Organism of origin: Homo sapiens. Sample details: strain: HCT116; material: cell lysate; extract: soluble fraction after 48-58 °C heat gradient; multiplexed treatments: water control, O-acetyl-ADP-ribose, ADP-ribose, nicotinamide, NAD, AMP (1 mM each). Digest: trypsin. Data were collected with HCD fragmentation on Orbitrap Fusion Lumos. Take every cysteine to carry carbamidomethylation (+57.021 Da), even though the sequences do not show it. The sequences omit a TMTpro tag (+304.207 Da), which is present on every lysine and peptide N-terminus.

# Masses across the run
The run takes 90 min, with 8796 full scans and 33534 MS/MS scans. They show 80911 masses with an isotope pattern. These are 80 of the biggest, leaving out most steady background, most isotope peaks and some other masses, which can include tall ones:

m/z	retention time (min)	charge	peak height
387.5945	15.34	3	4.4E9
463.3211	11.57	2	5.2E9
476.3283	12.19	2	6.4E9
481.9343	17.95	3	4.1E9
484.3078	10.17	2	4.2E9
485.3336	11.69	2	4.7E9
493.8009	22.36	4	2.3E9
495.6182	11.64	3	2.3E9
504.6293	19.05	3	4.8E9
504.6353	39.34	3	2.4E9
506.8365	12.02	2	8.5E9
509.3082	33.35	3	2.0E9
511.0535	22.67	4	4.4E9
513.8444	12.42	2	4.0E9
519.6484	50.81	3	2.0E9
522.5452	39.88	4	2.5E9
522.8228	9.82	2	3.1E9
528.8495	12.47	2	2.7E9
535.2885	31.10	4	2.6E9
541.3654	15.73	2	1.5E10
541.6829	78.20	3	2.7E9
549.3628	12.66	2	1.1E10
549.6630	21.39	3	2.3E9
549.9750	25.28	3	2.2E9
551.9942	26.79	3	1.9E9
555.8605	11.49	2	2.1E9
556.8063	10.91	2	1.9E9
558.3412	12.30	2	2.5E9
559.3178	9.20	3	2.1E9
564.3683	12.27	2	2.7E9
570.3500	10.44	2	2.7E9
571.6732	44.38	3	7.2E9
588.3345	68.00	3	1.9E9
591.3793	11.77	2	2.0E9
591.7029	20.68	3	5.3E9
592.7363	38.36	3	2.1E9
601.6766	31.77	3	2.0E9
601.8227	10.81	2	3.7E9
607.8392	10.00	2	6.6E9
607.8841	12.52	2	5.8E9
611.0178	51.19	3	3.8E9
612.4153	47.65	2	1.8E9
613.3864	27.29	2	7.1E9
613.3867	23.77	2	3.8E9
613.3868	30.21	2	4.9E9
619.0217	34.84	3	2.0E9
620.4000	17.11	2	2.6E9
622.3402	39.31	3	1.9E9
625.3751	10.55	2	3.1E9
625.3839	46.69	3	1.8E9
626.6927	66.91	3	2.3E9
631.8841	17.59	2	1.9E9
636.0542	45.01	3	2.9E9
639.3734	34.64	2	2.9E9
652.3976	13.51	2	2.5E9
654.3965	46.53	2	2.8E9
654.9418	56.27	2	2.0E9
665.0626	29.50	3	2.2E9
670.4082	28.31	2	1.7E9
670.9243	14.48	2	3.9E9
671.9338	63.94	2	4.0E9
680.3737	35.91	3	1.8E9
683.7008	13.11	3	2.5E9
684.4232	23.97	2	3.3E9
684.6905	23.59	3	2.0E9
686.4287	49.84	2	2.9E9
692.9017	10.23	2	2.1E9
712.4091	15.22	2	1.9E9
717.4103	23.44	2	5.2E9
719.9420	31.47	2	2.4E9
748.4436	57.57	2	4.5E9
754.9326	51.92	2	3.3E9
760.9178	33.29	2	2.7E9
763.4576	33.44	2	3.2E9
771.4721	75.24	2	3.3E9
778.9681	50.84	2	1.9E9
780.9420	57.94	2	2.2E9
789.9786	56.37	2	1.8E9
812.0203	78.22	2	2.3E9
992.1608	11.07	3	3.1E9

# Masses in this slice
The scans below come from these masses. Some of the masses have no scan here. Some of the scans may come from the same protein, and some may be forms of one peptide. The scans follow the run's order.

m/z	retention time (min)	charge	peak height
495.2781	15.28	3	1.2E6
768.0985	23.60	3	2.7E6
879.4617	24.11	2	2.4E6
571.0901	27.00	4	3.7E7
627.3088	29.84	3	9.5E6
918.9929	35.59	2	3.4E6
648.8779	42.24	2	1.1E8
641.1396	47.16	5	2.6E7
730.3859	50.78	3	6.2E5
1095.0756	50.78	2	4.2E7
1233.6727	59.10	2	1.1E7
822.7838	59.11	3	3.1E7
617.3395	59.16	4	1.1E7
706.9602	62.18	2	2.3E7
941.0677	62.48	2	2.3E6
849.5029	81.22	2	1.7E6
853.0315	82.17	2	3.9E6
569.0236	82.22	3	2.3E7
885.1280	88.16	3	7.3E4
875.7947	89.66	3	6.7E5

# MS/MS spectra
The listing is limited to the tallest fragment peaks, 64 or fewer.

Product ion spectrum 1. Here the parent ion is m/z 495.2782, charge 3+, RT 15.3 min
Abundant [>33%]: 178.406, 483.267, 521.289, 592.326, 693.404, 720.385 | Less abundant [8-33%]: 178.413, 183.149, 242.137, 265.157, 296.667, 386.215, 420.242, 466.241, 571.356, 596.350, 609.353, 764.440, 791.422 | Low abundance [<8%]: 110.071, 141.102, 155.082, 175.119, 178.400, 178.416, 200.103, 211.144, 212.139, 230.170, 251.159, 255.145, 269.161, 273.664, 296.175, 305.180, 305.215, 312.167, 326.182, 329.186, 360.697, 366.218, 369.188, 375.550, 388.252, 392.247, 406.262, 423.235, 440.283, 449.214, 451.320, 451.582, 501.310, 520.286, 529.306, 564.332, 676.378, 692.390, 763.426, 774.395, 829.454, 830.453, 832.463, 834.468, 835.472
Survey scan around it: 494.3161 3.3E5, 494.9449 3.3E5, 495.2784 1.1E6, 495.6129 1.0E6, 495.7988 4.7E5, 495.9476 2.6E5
Interpreted peaks: {"y1 +R": 175.12, "y4 +GGP": 386.22, "y5 +P": 483.27, "y5^2": 242.14, "y6 +L": 596.35, "y7 +P": 693.40, "y8 +A": 764.44, "b1 +T": 406.26, "b2 +D": 521.29, "b3 +A": 592.33, "b4 +Q": 720.39, "b5 +A": 791.42, "y2-17": 255.15, "y3-17": 312.17, "y4-17": 369.19, "y5-17": 466.24, "y7-17": 676.38, "b5-17": 774.40, "a3": 564.33, "a4": 692.39, "a5": 763.43, "int PG": 155.08, "int PL-28": 183.15, "int AQ": 200.10, "int PL": 211.14, "tag ion": 305.22}
Candidate: TDAQAPLPGGPR - very high, 99%
From: Solute carrier family 67 member A1 (SLC67A1, Q96BI1)

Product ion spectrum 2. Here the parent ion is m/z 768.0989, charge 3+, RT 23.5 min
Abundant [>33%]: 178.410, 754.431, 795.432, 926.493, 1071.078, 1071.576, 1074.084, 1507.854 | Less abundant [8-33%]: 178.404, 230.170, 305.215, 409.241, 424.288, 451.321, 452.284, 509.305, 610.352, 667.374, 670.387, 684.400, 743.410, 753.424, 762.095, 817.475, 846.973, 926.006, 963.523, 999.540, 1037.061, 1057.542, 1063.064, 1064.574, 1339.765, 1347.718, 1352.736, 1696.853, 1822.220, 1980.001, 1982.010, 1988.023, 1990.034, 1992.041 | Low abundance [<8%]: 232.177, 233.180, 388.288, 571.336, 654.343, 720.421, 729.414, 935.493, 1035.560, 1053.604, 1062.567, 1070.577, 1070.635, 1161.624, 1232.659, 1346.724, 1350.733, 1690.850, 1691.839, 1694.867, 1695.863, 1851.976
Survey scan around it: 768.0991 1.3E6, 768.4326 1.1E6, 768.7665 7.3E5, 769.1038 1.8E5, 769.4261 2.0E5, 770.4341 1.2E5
Interpreted peaks: {"y1 +K": 451.32, "y4 +PGD": 720.42, "y5 +P": 817.48, "y5^2": 409.24, "y7 +PR": 1070.64, "y8^2 +A": 571.34, "y10 +PT": 1339.77, "y10^2": 670.39, "y12 +PA": 1507.85, "y12^2": 754.43, "y14^2 +GQ": 846.97, "y16^2 +GT": 926.01, "b1 +F": 452.28, "b2 +G": 509.31, "b3 +T": 610.35, "b4 +G": 667.37, "b5 +Q": 795.43, "b7 +PA": 963.52, "b9 +PT": 1161.62, "b10 +A": 1232.66, "b12^2 +PR": 743.41, "b16": 1851.98, "b16^2": 926.49, "y7-17": 1053.60, "a1": 424.29, "parent-18^3": 762.10, "tag ion": 305.22}
Candidate: FGTGQPAPTAPRPPGDK - very high, 99%
From: TAF6-like RNA polymerase II p300/CBP-associated factor-associated factor 65 kDa subunit 6L (TAF6L, Q9Y6J9)

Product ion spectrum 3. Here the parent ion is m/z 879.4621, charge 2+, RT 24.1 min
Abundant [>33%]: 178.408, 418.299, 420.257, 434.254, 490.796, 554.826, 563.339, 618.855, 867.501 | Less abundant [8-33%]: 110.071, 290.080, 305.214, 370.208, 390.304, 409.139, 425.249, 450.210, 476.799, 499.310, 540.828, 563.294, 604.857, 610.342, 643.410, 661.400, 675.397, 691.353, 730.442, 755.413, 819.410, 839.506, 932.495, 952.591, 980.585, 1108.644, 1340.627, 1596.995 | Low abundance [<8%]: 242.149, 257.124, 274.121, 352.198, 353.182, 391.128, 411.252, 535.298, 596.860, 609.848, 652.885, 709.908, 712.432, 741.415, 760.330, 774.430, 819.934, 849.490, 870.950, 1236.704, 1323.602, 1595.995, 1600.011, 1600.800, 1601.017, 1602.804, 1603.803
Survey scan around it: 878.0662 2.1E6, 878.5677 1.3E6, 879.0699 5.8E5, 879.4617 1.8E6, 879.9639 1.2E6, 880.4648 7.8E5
Interpreted peaks: {"y3 +CET": 409.14, "y11": 1340.63, "b1 +I": 418.30, "b3 +PQ": 643.41, "b4 +S": 730.44, "b5 +H": 867.50, "b6 +I": 980.59, "b6^2": 490.80, "b7 +Q": 1108.64, "b7^2": 554.83, "b8 +Q": 1236.70, "b8^2": 618.86, "b9^2 +I": 675.40, "b10^2 +C": 755.41, "b11^2 +E": 819.93, "y3-18": 391.13, "y6-18": 760.33, "y11-17": 1323.60, "b4-18": 712.43, "b5-18": 849.49, "b8-18^2": 609.85, "b8-17^2": 610.34, "a1": 390.30, "a5": 839.51, "a6": 952.59, "parent-17^2": 870.95, "int IQ": 242.15, "int QQ": 257.12, "int IC": 274.12, "int CE": 290.08, "int IQQ": 370.21, "int PQSH": 450.21, "int PQSHI": 563.29, "int PQSHIQ": 691.35, "imm H": 110.07, "tag ion": 305.21}
Candidate: IPQSHIQQICET - very high, 99%
From: Glutathione S-transferase LANCL1 (LANCL1, O43813)

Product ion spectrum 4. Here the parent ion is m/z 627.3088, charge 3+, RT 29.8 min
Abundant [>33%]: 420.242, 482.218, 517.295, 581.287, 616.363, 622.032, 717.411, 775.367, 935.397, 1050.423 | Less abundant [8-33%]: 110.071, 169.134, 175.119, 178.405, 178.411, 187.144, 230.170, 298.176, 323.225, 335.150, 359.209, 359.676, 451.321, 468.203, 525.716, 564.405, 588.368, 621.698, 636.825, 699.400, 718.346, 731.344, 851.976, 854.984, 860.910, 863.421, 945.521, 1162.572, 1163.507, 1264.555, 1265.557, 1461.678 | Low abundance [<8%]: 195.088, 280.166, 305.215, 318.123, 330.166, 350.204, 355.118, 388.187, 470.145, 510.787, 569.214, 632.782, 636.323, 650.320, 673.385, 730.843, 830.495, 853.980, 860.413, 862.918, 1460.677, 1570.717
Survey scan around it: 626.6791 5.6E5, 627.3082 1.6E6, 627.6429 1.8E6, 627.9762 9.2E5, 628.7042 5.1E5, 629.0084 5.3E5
Interpreted peaks: {"y1 +R": 175.12, "y2 +C": 335.15, "y3 +F": 482.22, "y4 +V": 581.29, "y5 +H": 718.35, "y5^2": 359.68, "y6 +G": 775.37, "y6^2": 388.19, "y7 +C": 935.40, "y7^2": 468.20, "y8 +D": 1050.42, "y8^2": 525.72, "y9 +I": 1163.51, "y10 +T": 1264.56, "y10^2": 632.78, "y12 +PV": 1460.68, "y12^2": 730.84, "b1 +D": 420.24, "b2 +P": 517.30, "b3 +V": 616.36, "b4 +T": 717.41, "b5 +I": 830.50, "b6 +D": 945.52, "b8 +CG": 1162.57, "b9^2 +H": 650.32, "y2-17": 318.12, "b4-18": 699.40, "a3": 588.37, "int GH": 195.09, "int PVT-18": 280.17, "int PVT": 298.18, "int TID": 330.17, "int CGH": 355.12, "int DCGH": 470.15, "imm H": 110.07, "tag ion": 305.22, "y12^2 13C": 731.34, "y10 13C": 1265.56}
Candidate: DPVTIDCGHVFCR - very high, 99%
From: Tripartite motif-containing protein 26 (TRIM26, Q12899)

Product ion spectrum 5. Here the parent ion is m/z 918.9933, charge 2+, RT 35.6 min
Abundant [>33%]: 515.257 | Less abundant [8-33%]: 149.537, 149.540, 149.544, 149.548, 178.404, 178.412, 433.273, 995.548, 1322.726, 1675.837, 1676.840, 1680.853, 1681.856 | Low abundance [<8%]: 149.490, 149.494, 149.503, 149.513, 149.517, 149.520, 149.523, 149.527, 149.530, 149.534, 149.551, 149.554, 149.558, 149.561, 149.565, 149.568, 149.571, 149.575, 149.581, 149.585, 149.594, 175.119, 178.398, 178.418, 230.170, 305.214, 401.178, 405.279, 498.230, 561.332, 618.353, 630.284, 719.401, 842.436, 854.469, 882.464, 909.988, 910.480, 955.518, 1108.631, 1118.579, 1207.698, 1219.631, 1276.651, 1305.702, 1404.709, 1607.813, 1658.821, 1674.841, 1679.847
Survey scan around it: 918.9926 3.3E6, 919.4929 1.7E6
Interpreted peaks: {"y1 +R": 175.12, "y4 +PNE": 515.26, "y5 +D": 630.28, "y7 +LV": 842.44, "y8 +L": 955.52, "y9 +Y": 1118.58, "y10 +T": 1219.63, "y11 +G": 1276.65, "y12 +Q": 1404.71, "b1 +Q": 433.27, "b2 +Q": 561.33, "b3 +G": 618.35, "b4 +T": 719.40, "b5 +Y": 882.46, "b6 +L": 995.55, "b7 +L": 1108.63, "b8 +V": 1207.70, "b9 +D": 1322.73, "y3-17": 401.18, "y4-17": 498.23, "b9-17": 1305.70, "a1": 405.28, "a5": 854.47, "parent-18^2": 909.99, "parent-17^2": 910.48, "tag ion": 305.21}
Candidate: QQGTYLLVDPNER - very high, 99%
From: Exosome complex component RRP45 (EXOSC9, Q06265)

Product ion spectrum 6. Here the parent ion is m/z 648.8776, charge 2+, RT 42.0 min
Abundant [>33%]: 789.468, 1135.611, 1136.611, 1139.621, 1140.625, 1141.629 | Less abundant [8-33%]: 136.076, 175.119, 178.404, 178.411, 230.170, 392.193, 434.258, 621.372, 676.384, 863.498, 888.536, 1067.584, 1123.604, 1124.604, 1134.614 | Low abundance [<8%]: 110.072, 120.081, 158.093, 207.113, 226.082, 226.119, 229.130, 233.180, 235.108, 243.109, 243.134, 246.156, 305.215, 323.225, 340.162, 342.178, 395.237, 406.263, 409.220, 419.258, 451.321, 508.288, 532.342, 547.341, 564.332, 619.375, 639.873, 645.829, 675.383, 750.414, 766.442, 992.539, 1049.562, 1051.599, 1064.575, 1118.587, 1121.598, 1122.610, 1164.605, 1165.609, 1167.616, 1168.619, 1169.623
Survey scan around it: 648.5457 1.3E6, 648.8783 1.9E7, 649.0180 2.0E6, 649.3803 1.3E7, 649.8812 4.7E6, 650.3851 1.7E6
Interpreted peaks: {"y1 +R": 175.12, "y2 +A": 246.16, "y3 +Y": 409.22, "y4 +V": 508.29, "y5 +L": 621.37, "y6 +E": 750.41, "y7 +L": 863.50, "b1 +E": 434.26, "b2 +L": 547.34, "b3 +E": 676.38, "b4 +L": 789.47, "b5 +V": 888.54, "b6 +Y": 1051.60, "y1-17": 158.09, "y2-17": 229.13, "y3-17": 392.19, "a1": 406.26, "parent-18^2": 639.87, "imm Y": 136.08, "tag ion": 305.22}
Candidate: ELELVYAR - very high, 99%
From: Major vault protein (MVP, Q14764)

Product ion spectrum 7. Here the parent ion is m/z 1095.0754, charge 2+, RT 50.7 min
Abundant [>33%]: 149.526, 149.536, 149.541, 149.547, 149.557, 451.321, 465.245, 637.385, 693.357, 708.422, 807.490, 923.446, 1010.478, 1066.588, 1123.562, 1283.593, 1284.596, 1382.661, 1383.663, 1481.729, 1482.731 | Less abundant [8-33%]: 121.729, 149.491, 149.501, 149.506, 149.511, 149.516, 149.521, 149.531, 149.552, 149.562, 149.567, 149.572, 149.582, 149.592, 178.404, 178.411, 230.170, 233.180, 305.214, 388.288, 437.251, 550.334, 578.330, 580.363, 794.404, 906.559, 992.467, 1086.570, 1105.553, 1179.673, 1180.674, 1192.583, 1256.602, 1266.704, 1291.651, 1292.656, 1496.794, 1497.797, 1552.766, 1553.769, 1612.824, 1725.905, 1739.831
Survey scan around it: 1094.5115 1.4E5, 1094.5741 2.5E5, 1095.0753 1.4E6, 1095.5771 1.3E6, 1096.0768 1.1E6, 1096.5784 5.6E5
Interpreted peaks: {"y1 +K": 451.32, "y2 +E": 580.36, "y3 +G": 637.39, "y4 +A": 708.42, "y5 +V": 807.49, "y6 +V": 906.56, "y7 +C": 1066.59, "y8 +L": 1179.67, "y9 +S": 1266.70, "y11 +TE": 1496.79, "b1 +C": 465.25, "b2 +I": 578.33, "b3 +D": 693.36, "b4 +T": 794.40, "b5 +E": 923.45, "b6 +S": 1010.48, "b7 +L": 1123.56, "b8 +C": 1283.59, "b9 +V": 1382.66, "b10 +V": 1481.73, "b11 +A": 1552.77, "b6-18": 992.47, "b7-18": 1105.55, "a1": 437.25, "a2": 550.33, "parent-17^2": 1086.57, "tag ion": 305.21, "y8 13C": 1180.67, "b8 13C": 1284.60, "b9 13C": 1383.66, "b10 13C": 1482.73, "y11 13C": 1497.80}
Candidate: CIDTESLCVVAGEK - very high, 99%
From: Exosome complex component RRP45 (EXOSC9, Q06265)

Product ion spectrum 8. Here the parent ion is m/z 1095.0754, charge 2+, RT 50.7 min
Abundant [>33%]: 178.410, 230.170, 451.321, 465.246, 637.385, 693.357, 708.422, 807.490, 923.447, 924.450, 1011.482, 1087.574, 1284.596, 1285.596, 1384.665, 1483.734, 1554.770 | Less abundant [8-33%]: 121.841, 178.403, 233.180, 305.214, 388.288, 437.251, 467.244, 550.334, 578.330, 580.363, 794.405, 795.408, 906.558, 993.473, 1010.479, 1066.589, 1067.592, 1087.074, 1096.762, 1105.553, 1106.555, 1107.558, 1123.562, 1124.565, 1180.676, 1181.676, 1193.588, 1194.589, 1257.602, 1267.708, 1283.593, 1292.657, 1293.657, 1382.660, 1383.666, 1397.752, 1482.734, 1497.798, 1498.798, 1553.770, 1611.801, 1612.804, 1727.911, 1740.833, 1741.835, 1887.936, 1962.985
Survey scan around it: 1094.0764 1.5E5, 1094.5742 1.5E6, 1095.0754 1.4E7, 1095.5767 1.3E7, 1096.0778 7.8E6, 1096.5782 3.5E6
The same precursor as scan 7 and at about the same time. Recurring here: that scan's b9, y1, y2, y3, y4, y5, y6 and y7.
Interpreted peaks: {"y1 +K": 451.32, "y2 +E": 580.36, "y3 +G": 637.39, "y4 +A": 708.42, "y5 +V": 807.49, "y6 +V": 906.56, "y7 +C": 1066.59, "b1 +C": 465.25, "b2 +I": 578.33, "b3 +D": 693.36, "b4 +T": 794.41, "b5 +E": 923.45, "b6 +S": 1010.48, "b7 +L": 1123.56, "b8 +C": 1283.59, "b9 +V": 1382.66, "b7-18": 1105.55, "a1": 437.25, "a2": 550.33, "tag ion": 305.21, "b5 13C": 924.45}
Candidate: CIDTESLCVVAGEK - very high, 99%
From: Exosome complex component RRP45 (EXOSC9, Q06265)

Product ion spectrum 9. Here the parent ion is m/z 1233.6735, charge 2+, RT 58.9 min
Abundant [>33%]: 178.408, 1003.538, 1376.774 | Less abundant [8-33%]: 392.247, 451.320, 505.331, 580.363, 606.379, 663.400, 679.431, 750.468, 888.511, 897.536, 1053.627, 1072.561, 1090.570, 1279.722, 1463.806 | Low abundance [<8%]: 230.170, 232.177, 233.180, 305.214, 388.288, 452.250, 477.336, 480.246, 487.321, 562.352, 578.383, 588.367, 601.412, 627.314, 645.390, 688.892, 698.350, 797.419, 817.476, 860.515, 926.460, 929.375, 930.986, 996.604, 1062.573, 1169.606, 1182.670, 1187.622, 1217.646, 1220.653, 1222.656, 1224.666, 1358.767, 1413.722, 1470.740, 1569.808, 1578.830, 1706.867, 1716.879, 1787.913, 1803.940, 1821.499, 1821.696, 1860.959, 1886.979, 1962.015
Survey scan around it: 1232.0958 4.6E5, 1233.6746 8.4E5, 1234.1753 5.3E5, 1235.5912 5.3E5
Interpreted peaks: {"y1 +K": 451.32, "y2 +E": 580.36, "y3 +V": 679.43, "y4 +A": 750.47, "y5 +F": 897.54, "y6 +V": 996.60, "y7 +G": 1053.63, "y8 +E": 1182.67, "y9 +P": 1279.72, "y10 +P": 1376.77, "y10^2": 688.89, "y11 +S": 1463.81, "y12 +D": 1578.83, "y15 +PGA": 1803.94, "y16 +G": 1860.96, "y16^2": 930.99, "y17 +T": 1962.02, "b1 +S": 392.25, "b2 +I": 505.33, "b3 +T": 606.38, "b4 +G": 663.40, "b6 +PG": 817.48, "b7 +A": 888.51, "b8 +D": 1003.54, "b9 +S": 1090.57, "b10 +P": 1187.62, "b12 +PE": 1413.72, "b13 +G": 1470.74, "b14 +V": 1569.81, "b15 +F": 1716.88, "b16 +A": 1787.91, "b17 +V": 1886.98, "y2-18": 562.35, "y10-18": 1358.77, "b2-18": 487.32, "b3-18": 588.37, "b4-18": 645.39, "b9-18": 1072.56, "b10-18": 1169.61, "a2": 477.34, "a3": 578.38, "a7": 860.52, "a9": 1062.57, "parent-18^2": 1224.67, "int PPEGV": 480.25, "int PPEGVF": 627.31, "tag ion": 305.21}
Candidate: SITGPGADSPPEGVFAVEK - very high, 99%
From: Cadherin-3 (CDH3, P22223)

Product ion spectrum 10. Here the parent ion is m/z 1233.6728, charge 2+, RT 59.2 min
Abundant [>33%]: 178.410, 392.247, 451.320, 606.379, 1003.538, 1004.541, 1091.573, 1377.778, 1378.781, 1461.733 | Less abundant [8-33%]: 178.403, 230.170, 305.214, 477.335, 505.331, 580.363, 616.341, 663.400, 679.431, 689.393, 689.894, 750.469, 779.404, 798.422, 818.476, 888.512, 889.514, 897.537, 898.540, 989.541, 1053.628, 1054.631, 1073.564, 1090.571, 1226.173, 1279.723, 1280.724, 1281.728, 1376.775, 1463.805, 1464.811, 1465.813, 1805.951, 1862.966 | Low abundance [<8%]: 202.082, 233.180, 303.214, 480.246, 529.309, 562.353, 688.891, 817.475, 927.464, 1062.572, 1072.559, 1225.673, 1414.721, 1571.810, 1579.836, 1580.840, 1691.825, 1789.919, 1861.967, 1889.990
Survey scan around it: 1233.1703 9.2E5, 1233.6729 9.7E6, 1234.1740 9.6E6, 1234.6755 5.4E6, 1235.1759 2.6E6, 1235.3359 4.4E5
Same precursor as scan 9 and at about the same time. Shared peaks include that scan's y3, y4, y5, y7, y9, y10, y10^2 and y11.
Interpreted peaks: {"y1 +K": 451.32, "y2 +E": 580.36, "y3 +V": 679.43, "y4 +A": 750.47, "y5 +F": 897.54, "y7 +GV": 1053.63, "y9 +PE": 1279.72, "y10 +P": 1376.78, "y10^2": 688.89, "y11 +S": 1463.81, "b1 +S": 392.25, "b2 +I": 505.33, "b3 +T": 606.38, "b4 +G": 663.40, "b6 +PG": 817.48, "b7 +A": 888.51, "b8 +D": 1003.54, "b9 +S": 1090.57, "y2-18": 562.35, "b9-18": 1072.56, "a2": 477.34, "a9": 1062.57, "int PPEGV": 480.25, "tag ion": 305.21, "y10^2 13C": 689.39, "y10^2 13C2": 689.89}
Candidate: SITGPGADSPPEGVFAVEK - very high, 99%
From: Cadherin-3 (CDH3, P22223)

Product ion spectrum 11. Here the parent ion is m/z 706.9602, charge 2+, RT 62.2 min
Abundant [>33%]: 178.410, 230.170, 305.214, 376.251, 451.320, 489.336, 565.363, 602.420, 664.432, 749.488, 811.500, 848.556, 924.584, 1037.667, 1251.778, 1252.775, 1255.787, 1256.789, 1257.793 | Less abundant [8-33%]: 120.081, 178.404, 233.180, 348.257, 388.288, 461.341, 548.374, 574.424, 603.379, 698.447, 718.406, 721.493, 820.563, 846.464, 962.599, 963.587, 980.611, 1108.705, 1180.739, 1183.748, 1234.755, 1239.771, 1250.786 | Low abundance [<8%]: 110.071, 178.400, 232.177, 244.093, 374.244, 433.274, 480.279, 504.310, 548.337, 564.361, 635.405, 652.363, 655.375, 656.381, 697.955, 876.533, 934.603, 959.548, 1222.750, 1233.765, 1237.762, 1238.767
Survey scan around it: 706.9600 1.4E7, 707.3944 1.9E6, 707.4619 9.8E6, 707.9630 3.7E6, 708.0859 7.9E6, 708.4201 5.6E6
Interpreted peaks: {"y1 +K": 451.32, "y2 +N": 565.36, "y3 +V": 664.43, "y4 +F": 811.50, "y5 +L": 924.58, "y6 +L": 1037.67, "b1 +A": 376.25, "b2 +L": 489.34, "b3 +L": 602.42, "b4 +F": 749.49, "b5 +V": 848.56, "b6 +N": 962.60, "y2-17": 548.34, "a1": 348.26, "a2": 461.34, "a3": 574.42, "a4": 721.49, "a5": 820.56, "a6": 934.60, "parent-18^2": 697.96, "parent-17^2": 698.45, "int LLF": 374.24, "imm F": 120.08, "tag ion": 305.21}
Candidate: ALLFVNK - very high, 99%
From: Glutathione S-transferase LANCL1 (LANCL1, O43813)

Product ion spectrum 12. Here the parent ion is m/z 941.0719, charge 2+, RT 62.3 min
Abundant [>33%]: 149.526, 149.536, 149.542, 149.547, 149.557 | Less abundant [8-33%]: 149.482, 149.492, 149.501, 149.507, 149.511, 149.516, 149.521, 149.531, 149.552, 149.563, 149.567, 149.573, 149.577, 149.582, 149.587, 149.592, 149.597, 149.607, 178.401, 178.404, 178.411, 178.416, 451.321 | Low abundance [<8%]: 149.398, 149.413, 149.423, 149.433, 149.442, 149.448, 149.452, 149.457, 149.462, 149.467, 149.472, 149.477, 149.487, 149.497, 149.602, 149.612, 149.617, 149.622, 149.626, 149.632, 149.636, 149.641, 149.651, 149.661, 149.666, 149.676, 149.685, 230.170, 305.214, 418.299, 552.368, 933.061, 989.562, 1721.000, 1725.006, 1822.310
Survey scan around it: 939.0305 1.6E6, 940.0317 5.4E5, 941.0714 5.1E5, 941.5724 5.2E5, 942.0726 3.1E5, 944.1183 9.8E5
Interpreted peaks: -
Candidate: unidentified

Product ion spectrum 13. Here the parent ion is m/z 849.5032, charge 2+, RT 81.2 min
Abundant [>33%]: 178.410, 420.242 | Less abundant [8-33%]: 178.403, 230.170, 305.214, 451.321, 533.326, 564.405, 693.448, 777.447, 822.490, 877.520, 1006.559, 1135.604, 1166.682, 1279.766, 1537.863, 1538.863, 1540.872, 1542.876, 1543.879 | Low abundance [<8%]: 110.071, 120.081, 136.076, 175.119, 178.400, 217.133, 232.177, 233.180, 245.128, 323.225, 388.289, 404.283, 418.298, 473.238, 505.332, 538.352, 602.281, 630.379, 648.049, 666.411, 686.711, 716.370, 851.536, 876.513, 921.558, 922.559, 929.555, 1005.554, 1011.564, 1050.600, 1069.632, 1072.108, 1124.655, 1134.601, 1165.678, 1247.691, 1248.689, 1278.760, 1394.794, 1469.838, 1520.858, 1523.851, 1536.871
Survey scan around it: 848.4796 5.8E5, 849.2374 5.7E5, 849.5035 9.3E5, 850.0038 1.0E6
Interpreted peaks: {"y1 +K": 451.32, "y2 +I": 564.41, "y3 +E": 693.45, "y4 +E": 822.49, "y5 +V": 921.56, "y7 +PF": 1165.68, "y8 +L": 1278.76, "b1 +D": 420.24, "b2 +L": 533.33, "b3 +P": 630.38, "b4 +F": 777.45, "b5 +V": 876.51, "b6 +E": 1005.55, "b7 +E": 1134.60, "b8 +I": 1247.69, "a2": 505.33, "int PFVE": 473.24, "int PFVEE": 602.28, "imm F": 120.08, "tag ion": 305.21, "y5 13C": 922.56}
Candidate: DLPFVEEIK - very high, 99%
From: Shugoshin 2 (SGO2, Q562F6)

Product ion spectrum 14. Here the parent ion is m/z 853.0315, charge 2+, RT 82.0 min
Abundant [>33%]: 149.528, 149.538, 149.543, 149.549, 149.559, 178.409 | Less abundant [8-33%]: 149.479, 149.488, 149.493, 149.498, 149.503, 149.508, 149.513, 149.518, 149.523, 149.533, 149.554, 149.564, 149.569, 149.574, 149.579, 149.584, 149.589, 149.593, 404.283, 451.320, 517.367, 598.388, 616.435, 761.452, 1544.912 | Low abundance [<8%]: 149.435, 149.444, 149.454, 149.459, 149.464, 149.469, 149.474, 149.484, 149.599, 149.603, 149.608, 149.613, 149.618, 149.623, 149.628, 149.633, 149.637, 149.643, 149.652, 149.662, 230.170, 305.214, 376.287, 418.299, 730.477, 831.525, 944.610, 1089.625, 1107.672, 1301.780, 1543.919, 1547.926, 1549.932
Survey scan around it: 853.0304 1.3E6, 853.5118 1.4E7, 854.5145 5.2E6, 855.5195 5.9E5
Interpreted peaks: {"y1 +K": 451.32, "y2 +F": 598.39, "y3 +Y": 761.45, "y6 +NTI": 1089.63, "y8 +LV": 1301.78, "b1 +V": 404.28, "b2 +L": 517.37, "b3 +V": 616.44, "b4 +N": 730.48, "b5 +T": 831.53, "b6 +I": 944.61, "b7 +Y": 1107.67, "a1": 376.29, "tag ion": 305.21}
Candidate: VLVNTIYFK - high, 90%
From: Antithrombin-III (SERPINC1, P41361, Bos taurus), a common contaminant

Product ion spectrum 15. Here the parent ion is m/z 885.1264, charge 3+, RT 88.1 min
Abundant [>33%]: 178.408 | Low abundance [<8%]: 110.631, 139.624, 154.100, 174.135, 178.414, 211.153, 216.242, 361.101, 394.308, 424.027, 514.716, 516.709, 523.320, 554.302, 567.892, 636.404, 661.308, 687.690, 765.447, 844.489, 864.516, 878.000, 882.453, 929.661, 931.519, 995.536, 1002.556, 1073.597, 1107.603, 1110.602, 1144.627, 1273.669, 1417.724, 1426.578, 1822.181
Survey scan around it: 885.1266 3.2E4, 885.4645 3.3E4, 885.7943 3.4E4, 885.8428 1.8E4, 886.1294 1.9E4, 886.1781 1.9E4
Interpreted peaks: {"y8": 844.49, "y9 +S": 931.52, "y10 +A": 1002.56, "y11 +A": 1073.60, "y12 +A": 1144.63, "y13 +E": 1273.67, "y15 +GS": 1417.72, "b2 +AF": 523.32, "b3 +L": 636.40, "b4 +E": 765.45, "b5 +V": 864.52, "b7 +NE": 1107.60}
Candidate: AFLEVNEEGSEAAASTVIS(fo)IAGR - low, 60% or AFLEVNEEGSEAAAST(fo)VISIAGR - very low, 25%
The fragments leave the site open.
From: Antithrombin-III (SERPINC1, P41361, Bos taurus), a common contaminant

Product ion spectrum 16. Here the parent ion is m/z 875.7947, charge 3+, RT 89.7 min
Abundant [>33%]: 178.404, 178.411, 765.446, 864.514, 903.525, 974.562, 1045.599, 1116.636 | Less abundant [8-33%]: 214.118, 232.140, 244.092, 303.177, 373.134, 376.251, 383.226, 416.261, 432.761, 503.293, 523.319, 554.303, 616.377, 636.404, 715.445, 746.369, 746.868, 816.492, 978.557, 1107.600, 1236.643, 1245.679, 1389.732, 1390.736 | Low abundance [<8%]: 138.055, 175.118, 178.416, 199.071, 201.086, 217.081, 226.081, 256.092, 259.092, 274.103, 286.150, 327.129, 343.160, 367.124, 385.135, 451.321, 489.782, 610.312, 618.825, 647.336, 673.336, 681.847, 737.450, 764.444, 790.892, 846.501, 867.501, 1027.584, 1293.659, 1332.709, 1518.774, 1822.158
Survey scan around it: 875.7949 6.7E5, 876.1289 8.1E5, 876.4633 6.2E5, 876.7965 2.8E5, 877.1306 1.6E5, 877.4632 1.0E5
Interpreted peaks: {"y1 +R": 175.12, "y2 +G": 232.14, "y3 +A": 303.18, "y4 +I": 416.26, "y5 +S": 503.29, "y6 +I": 616.38, "y7 +V": 715.45, "y8 +T": 816.49, "y9 +S": 903.53, "y10 +A": 974.56, "y11 +A": 1045.60, "y12 +A": 1116.64, "y13 +E": 1245.68, "y14 +S": 1332.71, "y15 +G": 1389.73, "y16 +E": 1518.77, "b1 +A": 376.25, "b2 +F": 523.32, "b3 +L": 636.40, "b4 +E": 765.45, "b5 +V": 864.51, "b6 +N": 978.56, "b7 +E": 1107.60, "b8 +E": 1236.64, "b9 +G": 1293.66, "y3-17": 286.15, "y11-18": 1027.58, "b5-18": 846.50, "a4": 737.45, "int SE-18": 199.07, "int EA": 201.09, "int VN": 214.12, "int SE": 217.08, "int NE-18": 226.08, "int NE": 244.09, "int EGS-18": 256.09, "int EE": 259.09, "int EGS": 274.10, "int EVN": 343.16, "int NEE": 373.13, "y15 13C": 1390.74}
Candidate: AFLEVNEEGSEAAASTVISIAGR - very high, 99%
From: Antithrombin-III (SERPINC1, P41361, Bos taurus), a common contaminant

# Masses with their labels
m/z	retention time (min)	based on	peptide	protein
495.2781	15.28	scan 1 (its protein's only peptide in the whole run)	TDAQAPLPGGPR	SLC67A1 (rests on one peptide)
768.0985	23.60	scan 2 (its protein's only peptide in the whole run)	FGTGQPAPTAPRPPGDK	TAF6L (rests on one peptide)
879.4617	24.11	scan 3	IPQSHIQQICET	LANCL1
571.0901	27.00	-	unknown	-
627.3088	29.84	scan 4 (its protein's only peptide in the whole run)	DPVTIDCGHVFCR	TRIM26 (rests on one peptide)
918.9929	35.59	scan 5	QQGTYLLVDPNER	EXOSC9
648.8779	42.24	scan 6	ELELVYAR	MVP
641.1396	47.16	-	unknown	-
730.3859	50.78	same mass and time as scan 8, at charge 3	CIDTESLCVVAGEK	EXOSC9
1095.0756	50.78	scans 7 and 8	CIDTESLCVVAGEK	EXOSC9
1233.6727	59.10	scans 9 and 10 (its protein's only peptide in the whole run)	SITGPGADSPPEGVFAVEK	CDH3 (rests on one peptide)
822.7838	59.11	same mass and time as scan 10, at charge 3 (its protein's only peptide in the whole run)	SITGPGADSPPEGVFAVEK	CDH3 (rests on one peptide)
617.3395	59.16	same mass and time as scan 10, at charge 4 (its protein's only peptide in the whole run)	SITGPGADSPPEGVFAVEK	CDH3 (rests on one peptide)
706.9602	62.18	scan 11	ALLFVNK	LANCL1
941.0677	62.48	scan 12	unknown	-
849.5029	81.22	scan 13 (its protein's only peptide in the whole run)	DLPFVEEIK	SGO2 (rests on one peptide)
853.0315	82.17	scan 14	VLVNTIYFK	SERPINC1 of Bos taurus, a contaminant
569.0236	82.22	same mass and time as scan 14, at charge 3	VLVNTIYFK	SERPINC1 of Bos taurus, a contaminant
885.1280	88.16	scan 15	AFLEVNEEGSEAAASTVIS(fo)IAGR (site uncertain)	SERPINC1 of Bos taurus, a contaminant
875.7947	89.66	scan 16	AFLEVNEEGSEAAASTVISIAGR	SERPINC1 of Bos taurus, a contaminant

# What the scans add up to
- Scans 3 and 11: 2 peptides of Glutathione S-transferase LANCL1 (LANCL1, O43813). These scans cover residues 161-167 and 174-185 of its 399 residues.
- Scans 5, 7 and 8: 2 peptides of Exosome complex component RRP45 (EXOSC9, Q06265). These scans cover residues 115-128 and 200-212 of its 439 residues.
- Scans 14, 15 and 16: 2 peptides of Antithrombin-III (SERPINC1, P41361, Bos taurus), a common contaminant. These scans cover residues 247-255 and 404-426 of its 465 residues.